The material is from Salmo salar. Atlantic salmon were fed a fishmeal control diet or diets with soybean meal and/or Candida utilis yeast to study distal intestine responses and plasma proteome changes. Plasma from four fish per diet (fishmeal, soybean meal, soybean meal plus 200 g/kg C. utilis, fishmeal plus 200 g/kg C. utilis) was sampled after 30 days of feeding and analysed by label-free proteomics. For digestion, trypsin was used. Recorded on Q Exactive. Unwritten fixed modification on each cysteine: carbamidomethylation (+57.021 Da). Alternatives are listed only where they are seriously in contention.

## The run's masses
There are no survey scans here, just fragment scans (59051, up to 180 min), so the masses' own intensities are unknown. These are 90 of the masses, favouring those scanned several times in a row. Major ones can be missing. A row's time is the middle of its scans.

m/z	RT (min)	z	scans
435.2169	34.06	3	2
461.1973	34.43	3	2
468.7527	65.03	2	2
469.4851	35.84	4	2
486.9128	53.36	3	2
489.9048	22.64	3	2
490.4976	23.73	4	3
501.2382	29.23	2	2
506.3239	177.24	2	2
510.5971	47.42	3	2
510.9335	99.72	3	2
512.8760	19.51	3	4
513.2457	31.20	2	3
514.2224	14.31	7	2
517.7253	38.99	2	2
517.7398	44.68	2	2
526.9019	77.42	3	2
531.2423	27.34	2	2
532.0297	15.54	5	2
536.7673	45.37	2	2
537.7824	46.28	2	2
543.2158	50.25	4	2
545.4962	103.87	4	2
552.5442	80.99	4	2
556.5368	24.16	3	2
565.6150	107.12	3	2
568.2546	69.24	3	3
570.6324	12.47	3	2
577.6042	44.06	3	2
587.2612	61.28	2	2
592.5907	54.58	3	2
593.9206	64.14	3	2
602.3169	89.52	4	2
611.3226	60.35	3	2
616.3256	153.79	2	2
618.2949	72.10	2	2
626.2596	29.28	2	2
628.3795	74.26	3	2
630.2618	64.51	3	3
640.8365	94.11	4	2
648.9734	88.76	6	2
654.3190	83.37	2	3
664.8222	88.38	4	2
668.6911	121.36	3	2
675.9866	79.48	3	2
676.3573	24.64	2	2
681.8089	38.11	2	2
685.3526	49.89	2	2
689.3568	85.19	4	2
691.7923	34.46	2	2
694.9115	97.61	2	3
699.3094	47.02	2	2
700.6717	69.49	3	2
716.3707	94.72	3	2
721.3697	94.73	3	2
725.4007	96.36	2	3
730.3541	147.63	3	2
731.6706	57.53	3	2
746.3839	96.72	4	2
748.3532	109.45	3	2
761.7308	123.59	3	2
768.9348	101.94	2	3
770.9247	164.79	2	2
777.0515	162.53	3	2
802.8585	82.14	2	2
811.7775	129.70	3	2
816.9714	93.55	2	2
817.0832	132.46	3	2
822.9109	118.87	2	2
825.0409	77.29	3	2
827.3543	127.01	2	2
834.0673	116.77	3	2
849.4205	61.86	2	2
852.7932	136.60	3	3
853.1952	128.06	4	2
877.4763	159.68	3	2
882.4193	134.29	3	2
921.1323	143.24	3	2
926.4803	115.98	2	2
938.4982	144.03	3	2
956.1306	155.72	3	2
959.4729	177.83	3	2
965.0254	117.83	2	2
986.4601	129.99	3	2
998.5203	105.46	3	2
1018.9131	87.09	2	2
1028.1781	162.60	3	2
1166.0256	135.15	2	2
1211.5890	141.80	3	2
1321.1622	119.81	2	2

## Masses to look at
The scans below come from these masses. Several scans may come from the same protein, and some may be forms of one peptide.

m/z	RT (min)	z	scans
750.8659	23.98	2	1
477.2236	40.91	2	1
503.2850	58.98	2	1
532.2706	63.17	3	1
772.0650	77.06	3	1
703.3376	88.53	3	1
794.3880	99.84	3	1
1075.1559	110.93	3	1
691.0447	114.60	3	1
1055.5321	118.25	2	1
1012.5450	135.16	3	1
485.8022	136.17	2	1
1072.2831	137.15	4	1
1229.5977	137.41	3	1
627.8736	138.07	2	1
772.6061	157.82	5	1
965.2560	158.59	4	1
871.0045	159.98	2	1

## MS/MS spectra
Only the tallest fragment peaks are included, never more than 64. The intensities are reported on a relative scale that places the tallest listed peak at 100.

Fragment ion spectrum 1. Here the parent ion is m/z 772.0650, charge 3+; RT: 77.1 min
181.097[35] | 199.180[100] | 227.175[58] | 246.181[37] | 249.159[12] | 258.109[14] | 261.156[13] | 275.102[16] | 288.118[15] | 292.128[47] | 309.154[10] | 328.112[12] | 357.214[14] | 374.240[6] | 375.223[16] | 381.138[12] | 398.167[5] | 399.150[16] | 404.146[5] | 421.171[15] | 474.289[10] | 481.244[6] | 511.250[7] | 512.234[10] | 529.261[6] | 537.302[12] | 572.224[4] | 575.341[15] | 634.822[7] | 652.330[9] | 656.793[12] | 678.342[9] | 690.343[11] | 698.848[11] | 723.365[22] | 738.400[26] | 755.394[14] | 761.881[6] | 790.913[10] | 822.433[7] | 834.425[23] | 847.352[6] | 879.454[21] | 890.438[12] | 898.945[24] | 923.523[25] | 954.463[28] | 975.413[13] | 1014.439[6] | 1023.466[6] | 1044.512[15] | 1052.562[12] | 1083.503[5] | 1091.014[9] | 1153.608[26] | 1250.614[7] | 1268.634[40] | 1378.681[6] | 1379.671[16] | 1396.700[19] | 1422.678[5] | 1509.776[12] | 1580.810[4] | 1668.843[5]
Putative peptide: LLYQESALQDTEGKYTVEVK, 99%
Source protein: Alpha-2-macroglobulin isoform X2 (LOC106612536, A0ABM3FAW6)
Assignments: [(199.180, "a2+"), (227.175, "b2+"), (292.128, "internal YQ"), (1268.634, "y11+"), (246.181, "y2+"), (954.463, "y17-NH3++"), (1153.608, "y10+"), (738.400, "y6+"), (923.523, "y8+"), (898.945, "y16++"), (834.425, "y15++"), (1396.700, "y12+"), (375.223, "y3+"), (1379.671, "y12-NH3+"), (575.341, "y5+"), (1044.512, "y18++"), (421.171, "internal YQE"), (288.118, "internal ESA"), (755.394, "y13++"), (357.214, "y3-H2O+"), (258.109, "internal QE"), (1052.562, "y9+"), (890.438, "y16-NH3++"), (1509.776, "y13+"), (698.848, "y12++"), (690.343, "y12-NH3++"), (790.913, "y14++"), (474.289, "y4+"), (634.822, "y11++"), (1250.614, "y11-H2O+"), (1378.681, "y12-H2O+"), (1580.810, "y14+")]

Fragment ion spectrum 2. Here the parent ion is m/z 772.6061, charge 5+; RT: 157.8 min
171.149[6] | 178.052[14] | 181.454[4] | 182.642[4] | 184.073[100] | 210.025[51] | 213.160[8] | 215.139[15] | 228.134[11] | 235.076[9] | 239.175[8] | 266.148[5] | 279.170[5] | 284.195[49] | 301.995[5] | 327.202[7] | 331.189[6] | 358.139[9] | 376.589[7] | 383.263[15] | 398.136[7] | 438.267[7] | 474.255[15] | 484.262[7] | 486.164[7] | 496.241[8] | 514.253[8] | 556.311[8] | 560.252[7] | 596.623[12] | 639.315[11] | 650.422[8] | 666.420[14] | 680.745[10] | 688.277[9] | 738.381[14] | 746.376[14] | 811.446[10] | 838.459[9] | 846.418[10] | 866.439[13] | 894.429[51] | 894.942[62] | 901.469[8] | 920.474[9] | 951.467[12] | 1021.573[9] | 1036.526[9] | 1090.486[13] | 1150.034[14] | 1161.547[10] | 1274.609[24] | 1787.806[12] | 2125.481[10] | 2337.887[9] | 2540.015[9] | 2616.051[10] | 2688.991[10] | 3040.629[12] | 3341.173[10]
Putative peptide: LAVVPEMAPLVQVLVYSM(ox)LPSETVIAHSMNFPTEK picked at isotope +2, 80%; else LAVVPEM(ox)APLVQVLVYSMLPSETVIAHSMNFPTEK picked at isotope +2, 5%; else other, 15%
The fragments leave the site open.
Source protein: Alpha-2-macroglobulin isoform X2 (LOC106612536, A0ABM3FAW6)
Assignments (top candidate): [(894.429, "y16++"), (284.195, "b3+"), (1274.609, "y11+"), (383.263, "b4+"), (474.255, "y4+"), (1090.486, "y9+"), (596.623, "y16+++"), (639.315, "internal PEMAPL"), (811.446, "b8+"), (1161.547, "y10+"), (358.139, "internal PEM"), (1021.573, "b10+"), (650.422, "internal PLVQVL"), (398.136, "internal YSM(ox)"), (438.267, "internal PLVQ"), (327.202, "internal VQV")]

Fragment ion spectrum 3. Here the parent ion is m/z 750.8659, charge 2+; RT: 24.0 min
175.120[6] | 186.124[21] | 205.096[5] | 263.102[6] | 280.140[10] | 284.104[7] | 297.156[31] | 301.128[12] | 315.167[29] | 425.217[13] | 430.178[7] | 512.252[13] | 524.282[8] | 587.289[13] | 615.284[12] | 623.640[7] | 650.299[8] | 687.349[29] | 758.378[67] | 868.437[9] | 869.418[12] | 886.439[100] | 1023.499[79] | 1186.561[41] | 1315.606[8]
Putative peptide: GKEYHQAYVSYR, 99%
Source protein: Alpha-2-macroglobulin isoform X2 (LOC106612536, A0ABM3FAW6)
Assignments: [(886.439, "y7+"), (1023.499, "y8+"), (758.378, "y6+"), (1186.561, "y9+"), (297.156, "b3-H2O+"), (687.349, "y5+"), (315.167, "b3+"), (186.124, "b2+"), (425.217, "y3+"), (512.252, "y8++"), (587.289, "a5+"), (301.128, "internal YH"), (869.418, "y7-NH3+"), (615.284, "b5+"), (868.437, "y7-H2O+"), (1315.606, "y10+"), (524.282, "y4+"), (175.120, "y1+")]

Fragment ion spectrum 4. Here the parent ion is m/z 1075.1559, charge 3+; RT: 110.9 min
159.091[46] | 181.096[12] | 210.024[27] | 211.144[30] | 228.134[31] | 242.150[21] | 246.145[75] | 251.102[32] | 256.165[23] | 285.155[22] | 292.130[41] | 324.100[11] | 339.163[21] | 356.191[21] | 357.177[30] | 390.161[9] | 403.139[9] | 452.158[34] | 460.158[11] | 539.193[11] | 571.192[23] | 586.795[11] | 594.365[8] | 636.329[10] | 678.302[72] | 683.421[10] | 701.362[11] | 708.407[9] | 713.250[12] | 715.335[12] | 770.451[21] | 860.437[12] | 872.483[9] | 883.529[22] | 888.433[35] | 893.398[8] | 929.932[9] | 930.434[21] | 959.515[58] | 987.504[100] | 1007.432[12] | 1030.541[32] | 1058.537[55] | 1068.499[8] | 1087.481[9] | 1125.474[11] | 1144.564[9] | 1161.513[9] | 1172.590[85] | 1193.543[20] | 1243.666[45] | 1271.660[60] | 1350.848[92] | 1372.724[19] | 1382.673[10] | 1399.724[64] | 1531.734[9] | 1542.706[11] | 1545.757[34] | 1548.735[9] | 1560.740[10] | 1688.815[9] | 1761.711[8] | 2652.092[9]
Putative peptide: no reliable match

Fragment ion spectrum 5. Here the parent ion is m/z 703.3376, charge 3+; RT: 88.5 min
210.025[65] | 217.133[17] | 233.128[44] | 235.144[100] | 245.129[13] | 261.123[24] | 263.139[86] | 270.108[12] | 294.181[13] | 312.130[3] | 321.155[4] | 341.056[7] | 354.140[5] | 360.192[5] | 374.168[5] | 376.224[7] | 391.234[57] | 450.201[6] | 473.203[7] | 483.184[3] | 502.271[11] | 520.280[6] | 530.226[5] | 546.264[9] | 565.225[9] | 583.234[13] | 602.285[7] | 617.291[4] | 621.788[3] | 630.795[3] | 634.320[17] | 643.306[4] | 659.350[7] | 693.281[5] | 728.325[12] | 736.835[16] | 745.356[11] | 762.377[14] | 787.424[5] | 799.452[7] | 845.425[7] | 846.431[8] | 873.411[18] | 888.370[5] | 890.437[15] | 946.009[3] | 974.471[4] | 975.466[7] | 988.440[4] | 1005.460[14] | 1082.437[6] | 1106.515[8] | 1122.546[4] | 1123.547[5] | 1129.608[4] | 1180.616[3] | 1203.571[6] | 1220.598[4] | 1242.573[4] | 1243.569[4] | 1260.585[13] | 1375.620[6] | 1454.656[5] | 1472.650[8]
Putative peptide: YVIPYPDGPTDQQNEPFK, 99%
Source protein: Alpha-2-macroglobulin isoform X2 (LOC106612536, A0ABM3FAW6)
Assignments: [(235.144, "a2+"), (263.139, "b2+"), (391.234, "y3+"), (233.128, "internal PY-CO"), (261.123, "internal PY"), (873.411, "y7-NH3+"), (634.320, "y5+"), (736.835, "y13++"), (890.437, "y7+"), (1005.460, "y8+"), (762.377, "y6+"), (294.181, "y2+"), (1260.585, "y11+"), (245.129, "b2-H2O+"), (583.234, "internal PDGPTD"), (270.108, "internal PDG"), (728.325, "y13-NH3++"), (745.356, "y6-NH3+"), (502.271, "y4-H2O+"), (1106.515, "y9+"), (376.224, "b3+"), (602.285, "y10++"), (473.203, "internal PYPD"), (520.280, "y4+"), (1203.571, "y10+"), (1375.620, "y12+"), (530.226, "internal PYPDG"), (374.168, "internal EPF"), (1454.656, "y13-H2O+"), (1243.569, "y11-NH3+"), (617.291, "y5-NH3+"), (1242.573, "y11-H2O+"), (988.440, "y8-NH3+"), (621.788, "y11-H2O++"), (630.795, "y11++")]
Likely interfering peptide: SSHMTEAAAPFEWLNEQR, charge 3, m/z 701.99; its peaks: b3+ 312.130, y4+ 546.264, y5+ 659.350, y6+ 845.425, y7+ 974.471

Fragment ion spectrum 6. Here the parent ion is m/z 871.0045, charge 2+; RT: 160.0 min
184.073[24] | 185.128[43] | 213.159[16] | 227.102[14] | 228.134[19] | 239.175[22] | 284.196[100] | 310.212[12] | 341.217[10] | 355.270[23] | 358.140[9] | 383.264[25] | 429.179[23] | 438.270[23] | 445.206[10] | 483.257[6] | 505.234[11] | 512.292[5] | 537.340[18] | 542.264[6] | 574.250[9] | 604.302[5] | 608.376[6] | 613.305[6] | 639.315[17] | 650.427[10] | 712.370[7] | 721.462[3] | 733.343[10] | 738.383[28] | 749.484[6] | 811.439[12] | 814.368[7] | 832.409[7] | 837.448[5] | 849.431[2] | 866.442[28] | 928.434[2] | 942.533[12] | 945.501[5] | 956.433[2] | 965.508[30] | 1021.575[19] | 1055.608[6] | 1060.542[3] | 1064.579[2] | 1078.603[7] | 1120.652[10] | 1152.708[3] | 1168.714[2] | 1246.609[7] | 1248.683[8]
Putative peptide: LAVVPEMAPLVQVLVY, 70%; else other, 30%
Source protein: Alpha-2-macroglobulin isoform X2 (LOC106612536, A0ABM3FAW6), if the peptide is right
Assignments: [(284.196, "b3+"), (185.128, "b2+"), (383.264, "b4+"), (429.179, "internal PEMA"), (355.270, "a4+"), (438.270, "internal PLVQ"), (1021.575, "b10+"), (537.340, "internal PLVQV"), (639.315, "internal PEMAPL"), (310.212, "internal PLV"), (811.439, "b8+"), (341.217, "internal LVQ"), (650.427, "internal PLVQVL"), (1120.652, "b11+"), (358.140, "internal PEM")]

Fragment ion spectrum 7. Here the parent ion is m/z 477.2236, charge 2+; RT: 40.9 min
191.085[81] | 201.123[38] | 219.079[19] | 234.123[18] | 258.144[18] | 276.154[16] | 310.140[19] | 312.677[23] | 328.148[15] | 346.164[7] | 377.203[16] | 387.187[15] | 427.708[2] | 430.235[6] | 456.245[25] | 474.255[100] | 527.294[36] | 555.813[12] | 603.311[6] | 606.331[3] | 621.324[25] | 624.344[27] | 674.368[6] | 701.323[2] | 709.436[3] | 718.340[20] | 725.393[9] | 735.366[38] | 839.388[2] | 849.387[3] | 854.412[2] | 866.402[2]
Putative peptide: SMNFPTEK, 99%
Source protein: Alpha-2-macroglobulin isoform X2 (LOC106612536, A0ABM3FAW6)
Assignments: [(474.255, "y4+"), (191.085, "a2+"), (735.366, "y6+"), (621.324, "y5+"), (456.245, "y4-H2O+"), (718.340, "y6-NH3+"), (219.079, "b2+"), (310.140, "internal PTE-H2O"), (258.144, "y2-H2O+"), (276.154, "y2+"), (377.203, "y3+"), (328.148, "internal PTE"), (603.311, "y5-H2O+"), (849.387, "y7-NH3+"), (866.402, "y7+")]

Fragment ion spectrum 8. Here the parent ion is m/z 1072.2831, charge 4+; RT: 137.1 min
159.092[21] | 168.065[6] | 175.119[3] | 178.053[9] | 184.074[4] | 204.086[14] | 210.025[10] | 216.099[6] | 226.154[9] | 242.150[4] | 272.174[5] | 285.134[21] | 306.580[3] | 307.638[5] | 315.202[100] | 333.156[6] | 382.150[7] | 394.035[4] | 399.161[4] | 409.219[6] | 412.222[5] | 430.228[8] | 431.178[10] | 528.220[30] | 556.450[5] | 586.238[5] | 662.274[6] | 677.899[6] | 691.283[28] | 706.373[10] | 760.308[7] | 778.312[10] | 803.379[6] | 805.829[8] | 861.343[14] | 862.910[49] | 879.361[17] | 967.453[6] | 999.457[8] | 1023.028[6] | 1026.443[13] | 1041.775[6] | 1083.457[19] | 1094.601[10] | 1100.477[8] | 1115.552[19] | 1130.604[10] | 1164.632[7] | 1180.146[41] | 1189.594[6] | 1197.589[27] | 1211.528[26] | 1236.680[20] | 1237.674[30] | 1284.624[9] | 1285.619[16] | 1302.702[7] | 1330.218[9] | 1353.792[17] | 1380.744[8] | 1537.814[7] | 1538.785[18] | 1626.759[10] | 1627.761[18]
Putative peptide: HFDGAYSTFGQGSGNTWLTAFVLRSFGKAQSFIYIDPAK picked at isotope +1, 80%; else other, 20%
Source protein: Alpha-2-macroglobulin isoform X2 (LOC106612536, A0ABM3FAW6), if the peptide is right
Assignments: [(315.202, "y3+"), (1180.146, "y21++"), (528.220, "b5+"), (691.283, "b6+"), (1211.528, "b11+"), (159.092, "imm W"), (285.134, "b2+"), (1236.680, "y22++"), (1083.457, "b10+"), (879.361, "b8+"), (861.343, "b8-H2O+"), (1026.443, "b9+"), (778.312, "b7+"), (431.178, "b8-H2O++"), (706.373, "y6+"), (1380.744, "y12+"), (430.228, "y4+"), (805.829, "b16-NH3++"), (1537.814, "y28++"), (382.150, "b3-H2O+"), (760.308, "b7-H2O+"), (216.099, "internal NT"), (333.156, "internal FGQ"), (412.222, "y4-H2O+")]

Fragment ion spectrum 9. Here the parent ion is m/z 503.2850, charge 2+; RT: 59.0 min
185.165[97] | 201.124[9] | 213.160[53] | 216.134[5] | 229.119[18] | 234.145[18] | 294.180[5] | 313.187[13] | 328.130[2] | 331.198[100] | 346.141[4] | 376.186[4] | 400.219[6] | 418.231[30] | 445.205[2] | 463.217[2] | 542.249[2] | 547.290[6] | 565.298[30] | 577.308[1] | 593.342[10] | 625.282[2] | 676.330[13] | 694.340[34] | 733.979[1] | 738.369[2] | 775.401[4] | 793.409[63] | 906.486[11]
Putative peptide: VLVEFSPSK, 99%
Source protein: Alpha-2-macroglobulin isoform X2 (LOC106612536, A0ABM3FAW6)
Assignments: [(331.198, "y3+"), (185.165, "a2+"), (793.409, "y7+"), (213.160, "b2+"), (694.340, "y6+"), (565.298, "y5+"), (418.231, "y4+"), (229.119, "internal VE"), (234.145, "y2+"), (676.330, "y6-H2O+"), (313.187, "y3-H2O+"), (906.486, "y8+"), (201.124, "internal VE-CO"), (400.219, "y4-H2O+"), (547.290, "y5-H2O+"), (216.134, "y2-H2O+"), (775.401, "y7-H2O+"), (376.186, "internal VEF"), (463.217, "internal VEFS")]

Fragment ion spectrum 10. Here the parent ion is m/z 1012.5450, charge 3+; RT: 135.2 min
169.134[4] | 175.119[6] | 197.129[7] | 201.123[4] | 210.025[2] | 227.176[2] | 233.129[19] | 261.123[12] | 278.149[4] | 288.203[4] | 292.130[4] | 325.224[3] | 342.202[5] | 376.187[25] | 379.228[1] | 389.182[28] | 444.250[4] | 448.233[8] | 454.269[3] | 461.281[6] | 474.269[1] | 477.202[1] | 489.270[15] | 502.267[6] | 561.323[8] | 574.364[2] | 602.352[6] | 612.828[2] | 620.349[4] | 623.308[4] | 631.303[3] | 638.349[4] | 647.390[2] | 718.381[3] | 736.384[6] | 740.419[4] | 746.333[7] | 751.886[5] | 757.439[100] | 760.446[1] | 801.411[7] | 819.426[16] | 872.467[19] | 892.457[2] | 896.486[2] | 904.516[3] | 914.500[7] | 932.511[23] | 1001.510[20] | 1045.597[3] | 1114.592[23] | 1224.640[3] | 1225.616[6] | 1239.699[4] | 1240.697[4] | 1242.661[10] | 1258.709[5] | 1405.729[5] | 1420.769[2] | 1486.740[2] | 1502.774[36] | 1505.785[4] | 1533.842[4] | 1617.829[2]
Putative peptide: IFDLLPVKETTYIPYQLEDPVLCLR, 99%
Source protein: Alpha-2-macroglobulin isoform X2 (LOC106612536, A0ABM3FAW6)
Assignments: [(757.439, "y6+"), (1502.774, "y12+"), (389.182, "internal PYQ"), (376.187, "b3+"), (1114.592, "y9+"), (1001.510, "y8+"), (233.129, "internal PY-CO"), (872.467, "y7+"), (489.270, "b4+"), (261.123, "internal PY"), (1242.661, "y10+"), (448.233, "y3+"), (561.323, "y4+"), (197.129, "internal PV"), (746.333, "internal PYQLED"), (175.119, "y1+"), (1225.616, "y10-NH3+"), (602.352, "b5+"), (502.267, "internal IPYQ"), (751.886, "y12++"), (1405.729, "y11+"), (342.202, "internal DLL"), (1240.697, "b11-NH3+"), (292.130, "internal YQ"), (288.203, "y2+"), (1239.699, "b11-H2O+"), (1533.842, "b13+"), (169.134, "internal PV-CO"), (740.419, "y6-NH3+"), (620.349, "b11-H2O++"), (454.269, "internal PVKE"), (1224.640, "y10-H2O+"), (325.224, "internal PVK"), (574.364, "a5+"), (612.828, "y10-H2O++"), (227.176, "internal LL"), (1420.769, "b12+"), (379.228, "y6++")]

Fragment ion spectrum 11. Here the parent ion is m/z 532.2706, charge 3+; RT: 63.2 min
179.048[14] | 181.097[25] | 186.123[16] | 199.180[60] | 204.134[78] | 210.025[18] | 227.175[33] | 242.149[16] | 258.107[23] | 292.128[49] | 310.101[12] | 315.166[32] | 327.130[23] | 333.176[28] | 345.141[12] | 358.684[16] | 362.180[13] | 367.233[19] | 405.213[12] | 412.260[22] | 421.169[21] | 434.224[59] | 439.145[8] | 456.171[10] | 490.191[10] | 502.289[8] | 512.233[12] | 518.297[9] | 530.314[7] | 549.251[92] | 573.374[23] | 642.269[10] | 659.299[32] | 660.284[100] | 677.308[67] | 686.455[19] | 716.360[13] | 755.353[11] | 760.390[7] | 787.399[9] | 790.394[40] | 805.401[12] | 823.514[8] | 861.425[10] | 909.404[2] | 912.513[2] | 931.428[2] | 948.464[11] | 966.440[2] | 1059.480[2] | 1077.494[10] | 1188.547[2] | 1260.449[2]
Against scan 1, this peptide measures about 719.38 Da lighter. Shared peaks include that scan's b2+. Moved by the same mass: scan 1's y8+ to 204.134 (y2+ here), y9+ to 333.176 (y3+ here), y10+ to 434.224 (y4+ here), y11+ to 549.251 (y5+ here), y12+ to 677.308 (y6+ here).
Putative peptide: LLYQESALQDTEGK, 99%
Source protein: Alpha-2-macroglobulin isoform X2 (LOC106612536, A0ABM3FAW6)
Assignments: [(660.284, "y6-NH3+"), (549.251, "y5+"), (204.134, "y2+"), (677.308, "y6+"), (199.180, "a2+"), (434.224, "y4+"), (292.128, "internal YQ"), (790.394, "y7+"), (227.175, "b2+"), (315.166, "y3-H2O+"), (659.299, "y6-H2O+"), (333.176, "y3+"), (327.130, "internal QES-H2O"), (258.107, "internal QE"), (421.169, "internal YQE"), (186.123, "y2-H2O+"), (242.149, "internal LQ"), (716.360, "b6-H2O+"), (345.141, "internal QES"), (805.401, "b7+"), (405.213, "internal LYQ"), (948.464, "y9+"), (1077.494, "y10+"), (861.425, "y8+"), (787.399, "b7-H2O+"), (518.297, "b4+"), (1188.547, "y11-NH3+"), (931.428, "y9-NH3+")]

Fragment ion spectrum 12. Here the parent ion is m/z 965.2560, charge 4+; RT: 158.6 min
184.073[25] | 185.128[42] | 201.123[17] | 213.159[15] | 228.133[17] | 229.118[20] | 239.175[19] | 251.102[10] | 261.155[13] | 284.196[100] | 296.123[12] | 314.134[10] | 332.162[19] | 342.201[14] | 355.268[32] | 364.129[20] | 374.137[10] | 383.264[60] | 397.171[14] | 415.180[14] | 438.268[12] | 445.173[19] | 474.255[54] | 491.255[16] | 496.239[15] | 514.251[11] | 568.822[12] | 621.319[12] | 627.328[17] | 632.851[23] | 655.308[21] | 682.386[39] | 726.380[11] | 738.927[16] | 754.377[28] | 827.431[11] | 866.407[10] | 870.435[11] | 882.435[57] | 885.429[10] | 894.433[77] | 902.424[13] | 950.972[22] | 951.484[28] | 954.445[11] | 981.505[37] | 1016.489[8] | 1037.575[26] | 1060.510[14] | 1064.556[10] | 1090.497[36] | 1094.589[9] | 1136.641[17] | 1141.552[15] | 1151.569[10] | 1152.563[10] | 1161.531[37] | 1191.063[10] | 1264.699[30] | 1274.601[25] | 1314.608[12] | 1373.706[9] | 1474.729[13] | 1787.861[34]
Putative peptide: LAVVPEM(ox)APLVQVLVYSMLPSETVIAHSMNFPTEK picked at isotope +1, 95%
Source protein: Alpha-2-macroglobulin isoform X2 (LOC106612536, A0ABM3FAW6)
Assignments: [(284.196, "b3+"), (894.433, "y16++"), (383.264, "b4+"), (474.255, "y4+"), (185.128, "b2+"), (1161.531, "y10+"), (1090.497, "y9+"), (1787.861, "y16+"), (355.268, "a4+"), (1264.699, "b12+"), (1037.575, "b10+"), (1274.601, "y11+"), (950.972, "y17++"), (655.308, "internal PEM(ox)APL"), (229.118, "y4-NH3++"), (332.162, "internal SML"), (445.173, "internal PEM(ox)A"), (228.133, "internal VQ"), (201.123, "internal TV"), (1136.641, "b11+"), (1141.552, "y20++"), (213.159, "internal LV"), (415.180, "internal PSET"), (1474.729, "y13+"), (438.268, "internal PLVQ"), (296.123, "internal PSE-H2O"), (621.319, "y5+"), (514.251, "internal PSETV"), (827.431, "b8+"), (1191.063, "y21++"), (314.134, "internal PSE"), (374.137, "internal PEM(ox)"), (866.407, "y7+"), (885.429, "y16-H2O++"), (251.102, "internal YS"), (1016.489, "y18++")]

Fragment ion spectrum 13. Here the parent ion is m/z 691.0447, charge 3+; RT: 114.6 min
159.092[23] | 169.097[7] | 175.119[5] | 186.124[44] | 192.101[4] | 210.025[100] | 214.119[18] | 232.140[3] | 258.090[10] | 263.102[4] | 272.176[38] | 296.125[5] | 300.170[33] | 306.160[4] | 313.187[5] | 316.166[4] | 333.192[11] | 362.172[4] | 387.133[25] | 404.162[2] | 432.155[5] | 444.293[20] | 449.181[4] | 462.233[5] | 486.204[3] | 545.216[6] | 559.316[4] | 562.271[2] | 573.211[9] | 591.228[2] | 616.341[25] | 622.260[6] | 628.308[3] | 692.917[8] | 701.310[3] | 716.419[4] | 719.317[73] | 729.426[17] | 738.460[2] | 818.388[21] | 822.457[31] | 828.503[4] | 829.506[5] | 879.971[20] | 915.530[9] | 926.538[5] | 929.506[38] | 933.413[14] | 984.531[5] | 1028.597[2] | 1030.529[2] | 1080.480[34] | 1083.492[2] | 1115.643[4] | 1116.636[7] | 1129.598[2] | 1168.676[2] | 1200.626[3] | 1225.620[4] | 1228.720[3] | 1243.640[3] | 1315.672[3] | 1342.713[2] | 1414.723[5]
Putative peptide: NVVDGSDRISLSVLGDVLGR, 99%
Source protein: Alpha-2-macroglobulin isoform X2 (LOC106612536, A0ABM3FAW6)
Assignments: [(186.124, "a2+"), (929.506, "y18++"), (822.457, "y16++"), (616.341, "y6+"), (444.293, "y4+"), (879.971, "y17++"), (214.119, "b2+"), (729.426, "y7+"), (915.530, "y9+"), (692.917, "y13++"), (175.119, "y1+"), (313.187, "b3+"), (1115.643, "y11+"), (1225.620, "b12-H2O+"), (559.316, "y5+"), (232.140, "y2+"), (1228.720, "y12+")]

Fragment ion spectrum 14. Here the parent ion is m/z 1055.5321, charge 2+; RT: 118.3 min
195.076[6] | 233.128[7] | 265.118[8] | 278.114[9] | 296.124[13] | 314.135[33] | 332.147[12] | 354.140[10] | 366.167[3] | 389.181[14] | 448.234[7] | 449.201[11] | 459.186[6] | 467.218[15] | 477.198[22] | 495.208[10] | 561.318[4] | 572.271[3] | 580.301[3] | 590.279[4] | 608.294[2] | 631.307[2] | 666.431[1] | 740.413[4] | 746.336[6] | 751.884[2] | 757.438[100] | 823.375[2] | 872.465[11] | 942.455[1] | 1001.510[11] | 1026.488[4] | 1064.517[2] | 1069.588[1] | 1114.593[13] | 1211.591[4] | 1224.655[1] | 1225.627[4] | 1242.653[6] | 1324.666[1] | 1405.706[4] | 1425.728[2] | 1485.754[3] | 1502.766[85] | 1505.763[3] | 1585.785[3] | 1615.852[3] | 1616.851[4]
Compared with scan 10, this peptide measures about 925.56 Da lighter. The peaks in common include that scan's y6+, y7+, y8+, y9+, y10+, y11+, y12+ and y12++. Moved by the same mass: scan 10's b12+ to 495.208 (b4+ here).
Putative peptide: ETTYIPYQLEDPVLCLR, 99%
Source protein: Alpha-2-macroglobulin isoform X2 (LOC106612536, A0ABM3FAW6)
Assignments: [(757.438, "y6+"), (1502.766, "y12+"), (314.135, "b3-H2O+"), (477.198, "b4-H2O+"), (389.181, "internal PYQ"), (1114.593, "y9+"), (332.147, "b3+"), (872.465, "y7+"), (1001.510, "y8+"), (495.208, "b4+"), (265.118, "internal TY"), (448.234, "y3+"), (746.336, "internal PYQLED"), (1242.653, "y10+"), (561.318, "y4+"), (1405.706, "y11+"), (740.413, "y6-NH3+"), (1225.627, "y10-NH3+"), (1616.851, "y13+ iso1"), (590.279, "b5-H2O+"), (1615.852, "y13+"), (580.301, "a5+"), (366.167, "internal TTY"), (631.307, "internal PYQLE"), (751.884, "y12++"), (608.294, "b5+")]

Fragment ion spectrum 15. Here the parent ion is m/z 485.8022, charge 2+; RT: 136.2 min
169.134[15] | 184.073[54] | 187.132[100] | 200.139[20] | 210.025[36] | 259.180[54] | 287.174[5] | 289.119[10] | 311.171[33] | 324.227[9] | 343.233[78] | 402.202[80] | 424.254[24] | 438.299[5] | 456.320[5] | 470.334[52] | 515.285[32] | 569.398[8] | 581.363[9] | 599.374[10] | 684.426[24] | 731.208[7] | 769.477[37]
Putative peptide: (+26)-IFDLLPVK, 90%
Source protein: Alpha-2-macroglobulin isoform X2 (LOC106612536, A0ABM3FAW6)
Assignments: [(402.202, "b3+"), (343.233, "y3+"), (259.180, "a2+"), (515.285, "b4+"), (684.426, "y6+"), (324.227, "internal LLP"), (569.398, "y5+"), (456.320, "y4+"), (287.174, "b2+")]

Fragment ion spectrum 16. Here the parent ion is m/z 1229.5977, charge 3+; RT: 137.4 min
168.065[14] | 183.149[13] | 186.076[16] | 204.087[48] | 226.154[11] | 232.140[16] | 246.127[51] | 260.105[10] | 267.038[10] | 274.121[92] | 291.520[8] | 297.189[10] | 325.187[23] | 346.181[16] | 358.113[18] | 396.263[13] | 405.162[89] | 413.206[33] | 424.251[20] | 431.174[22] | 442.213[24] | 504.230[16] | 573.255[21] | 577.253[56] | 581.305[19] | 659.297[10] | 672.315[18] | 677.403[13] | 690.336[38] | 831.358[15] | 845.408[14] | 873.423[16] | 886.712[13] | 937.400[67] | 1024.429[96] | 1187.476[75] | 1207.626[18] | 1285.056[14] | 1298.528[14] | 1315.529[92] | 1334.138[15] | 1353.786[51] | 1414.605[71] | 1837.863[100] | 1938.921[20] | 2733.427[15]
Putative peptide: CIMVSVTPAPSLDYTLTPLNVVQYSSCLCANGR, 90%
Source protein: Alpha-2-macroglobulin isoform X2 (LOC106612536, A0ABM3FAW6)
Assignments: [(1837.863, "y16+"), (1024.429, "y9+"), (274.121, "b2+"), (1315.529, "y11+"), (405.162, "b3+"), (1187.476, "y10+"), (1414.605, "y12+"), (937.400, "y8+"), (577.253, "y5+"), (246.127, "a2+"), (690.336, "b6+"), (325.187, "internal PLN"), (573.255, "b5-H2O+"), (424.251, "internal PLNV"), (1938.921, "y17+"), (672.315, "b6-H2O+"), (504.230, "b4+"), (346.181, "y3+"), (232.140, "y2+"), (1298.528, "y11-NH3+")]

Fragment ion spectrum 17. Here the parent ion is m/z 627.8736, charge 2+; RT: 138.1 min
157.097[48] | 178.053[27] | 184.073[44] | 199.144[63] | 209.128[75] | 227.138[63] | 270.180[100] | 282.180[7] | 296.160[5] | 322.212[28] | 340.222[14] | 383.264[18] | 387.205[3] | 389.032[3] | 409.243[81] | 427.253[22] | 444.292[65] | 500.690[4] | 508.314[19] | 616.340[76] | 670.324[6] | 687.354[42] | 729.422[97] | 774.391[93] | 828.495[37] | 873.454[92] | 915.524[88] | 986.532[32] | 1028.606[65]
Compared with scan 13, this peptide measures about 816.38 Da lighter. Shared peaks include scan 13's y4+, y6+, y7+ and y9+.
Putative peptide: (+26)-ISLSVLGDVLGR, 90%
Source protein: Alpha-2-macroglobulin isoform X2 (LOC106612536, A0ABM3FAW6)
Assignments: [(270.180, "internal VLG"), (729.422, "y7+"), (915.524, "y9+"), (409.243, "b4-H2O+"), (616.340, "y6+"), (209.128, "b2-H2O+"), (444.292, "y4+"), (1028.606, "y10+"), (199.144, "a2+"), (227.138, "b2+"), (828.495, "y8+"), (322.212, "b3-H2O+"), (427.253, "b4+"), (508.314, "b5-H2O+"), (340.222, "b3+")]

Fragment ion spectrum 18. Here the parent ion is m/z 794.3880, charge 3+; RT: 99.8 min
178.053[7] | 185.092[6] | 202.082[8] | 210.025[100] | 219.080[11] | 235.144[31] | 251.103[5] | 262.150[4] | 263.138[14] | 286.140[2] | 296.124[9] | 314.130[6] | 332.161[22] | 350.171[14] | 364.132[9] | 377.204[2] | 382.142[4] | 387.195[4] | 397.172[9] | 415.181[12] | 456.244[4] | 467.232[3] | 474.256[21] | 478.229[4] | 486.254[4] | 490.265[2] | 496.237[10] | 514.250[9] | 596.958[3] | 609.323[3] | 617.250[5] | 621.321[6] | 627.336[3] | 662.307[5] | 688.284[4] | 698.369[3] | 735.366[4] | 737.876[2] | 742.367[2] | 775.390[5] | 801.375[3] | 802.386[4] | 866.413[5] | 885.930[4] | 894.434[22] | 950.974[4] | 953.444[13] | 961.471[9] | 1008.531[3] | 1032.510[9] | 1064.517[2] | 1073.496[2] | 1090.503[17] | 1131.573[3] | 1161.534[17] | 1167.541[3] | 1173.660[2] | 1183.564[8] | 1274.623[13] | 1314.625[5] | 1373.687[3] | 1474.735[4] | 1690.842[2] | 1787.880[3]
Against scan 7, this peptide measures about 1427.71 Da heavier. The peaks in common include scan 7's y3+, y4+, y5+, y6+ and y7+.
Putative peptide: VYSMLPSETVIAHSMNFPTEK, 99%
Source protein: Alpha-2-macroglobulin isoform X2 (LOC106612536, A0ABM3FAW6)
Assignments: [(235.144, "a2+"), (894.434, "y16++"), (332.161, "b3-H2O+"), (474.256, "y4+"), (1161.534, "y10+"), (1090.503, "y9+"), (350.171, "b3+"), (263.138, "b2+"), (1274.623, "y11+"), (953.444, "y8+"), (415.181, "internal PSET"), (219.080, "internal SM"), (364.132, "internal YSM-H2O"), (514.250, "internal PSETV"), (185.092, "internal PS"), (621.321, "y5+"), (866.413, "y7+"), (251.103, "internal YS"), (382.142, "internal YSM"), (735.366, "y6+"), (802.386, "y14++"), (950.974, "y17++"), (885.930, "y16-NH3++"), (456.244, "y4-H2O+"), (1474.735, "y13+"), (627.336, "internal PSETVI"), (1373.687, "y12+"), (1787.880, "y16+"), (377.204, "y3+"), (737.876, "y13++"), (1690.842, "y15+")]

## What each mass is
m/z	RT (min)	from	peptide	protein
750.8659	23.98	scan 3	GKEYHQAYVSYR	Alpha-2-macroglobulin isoform X2 (A0ABM3FAW6)
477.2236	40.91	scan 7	SMNFPTEK	Alpha-2-macroglobulin isoform X2 (A0ABM3FAW6)
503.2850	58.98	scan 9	VLVEFSPSK	Alpha-2-macroglobulin isoform X2 (A0ABM3FAW6)
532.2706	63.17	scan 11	LLYQESALQDTEGK	Alpha-2-macroglobulin isoform X2 (A0ABM3FAW6)
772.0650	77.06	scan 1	LLYQESALQDTEGKYTVEVK	Alpha-2-macroglobulin isoform X2 (A0ABM3FAW6)
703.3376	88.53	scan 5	YVIPYPDGPTDQQNEPFK	Alpha-2-macroglobulin isoform X2 (A0ABM3FAW6)
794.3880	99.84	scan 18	VYSMLPSETVIAHSMNFPTEK	Alpha-2-macroglobulin isoform X2 (A0ABM3FAW6)
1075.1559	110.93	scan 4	unknown	-
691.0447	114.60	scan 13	NVVDGSDRISLSVLGDVLGR	Alpha-2-macroglobulin isoform X2 (A0ABM3FAW6)
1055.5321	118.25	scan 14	ETTYIPYQLEDPVLCLR	Alpha-2-macroglobulin isoform X2 (A0ABM3FAW6)
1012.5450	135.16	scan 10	IFDLLPVKETTYIPYQLEDPVLCLR	Alpha-2-macroglobulin isoform X2 (A0ABM3FAW6)
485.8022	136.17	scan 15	(+26)-IFDLLPVK	Alpha-2-macroglobulin isoform X2 (A0ABM3FAW6)
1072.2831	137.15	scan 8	HFDGAYSTFGQGSGNTWLTAFVLRSFGKAQSFIYIDPAK picked at isotope +1 (uncertain)	Alpha-2-macroglobulin isoform X2 (A0ABM3FAW6), if the peptide is right
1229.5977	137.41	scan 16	CIMVSVTPAPSLDYTLTPLNVVQYSSCLCANGR	Alpha-2-macroglobulin isoform X2 (A0ABM3FAW6)
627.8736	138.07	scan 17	(+26)-ISLSVLGDVLGR	Alpha-2-macroglobulin isoform X2 (A0ABM3FAW6)
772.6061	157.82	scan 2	LAVVPEMAPLVQVLVYSM(ox)LPSETVIAHSMNFPTEK picked at isotope +2 (site uncertain)	Alpha-2-macroglobulin isoform X2 (A0ABM3FAW6)
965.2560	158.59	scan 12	LAVVPEM(ox)APLVQVLVYSMLPSETVIAHSMNFPTEK picked at isotope +1	Alpha-2-macroglobulin isoform X2 (A0ABM3FAW6)
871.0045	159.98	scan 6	LAVVPEMAPLVQVLVY (uncertain)	Alpha-2-macroglobulin isoform X2 (A0ABM3FAW6), if the peptide is right

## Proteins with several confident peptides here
- Scans 1, 2, 3, 5, 7, 9, 10, 11, 12, 13, 14, 15, 16, 17 and 18: 14 peptides of Alpha-2-macroglobulin isoform X2 (LOC106612536, A0ABM3FAW6). These scans cover residues 544-578, 584-592, 634-658, 664-681, 706-717, 838-870, 955-974 and 1293-1312 of its 1463 residues. Scans 6 and 8 may belong here too.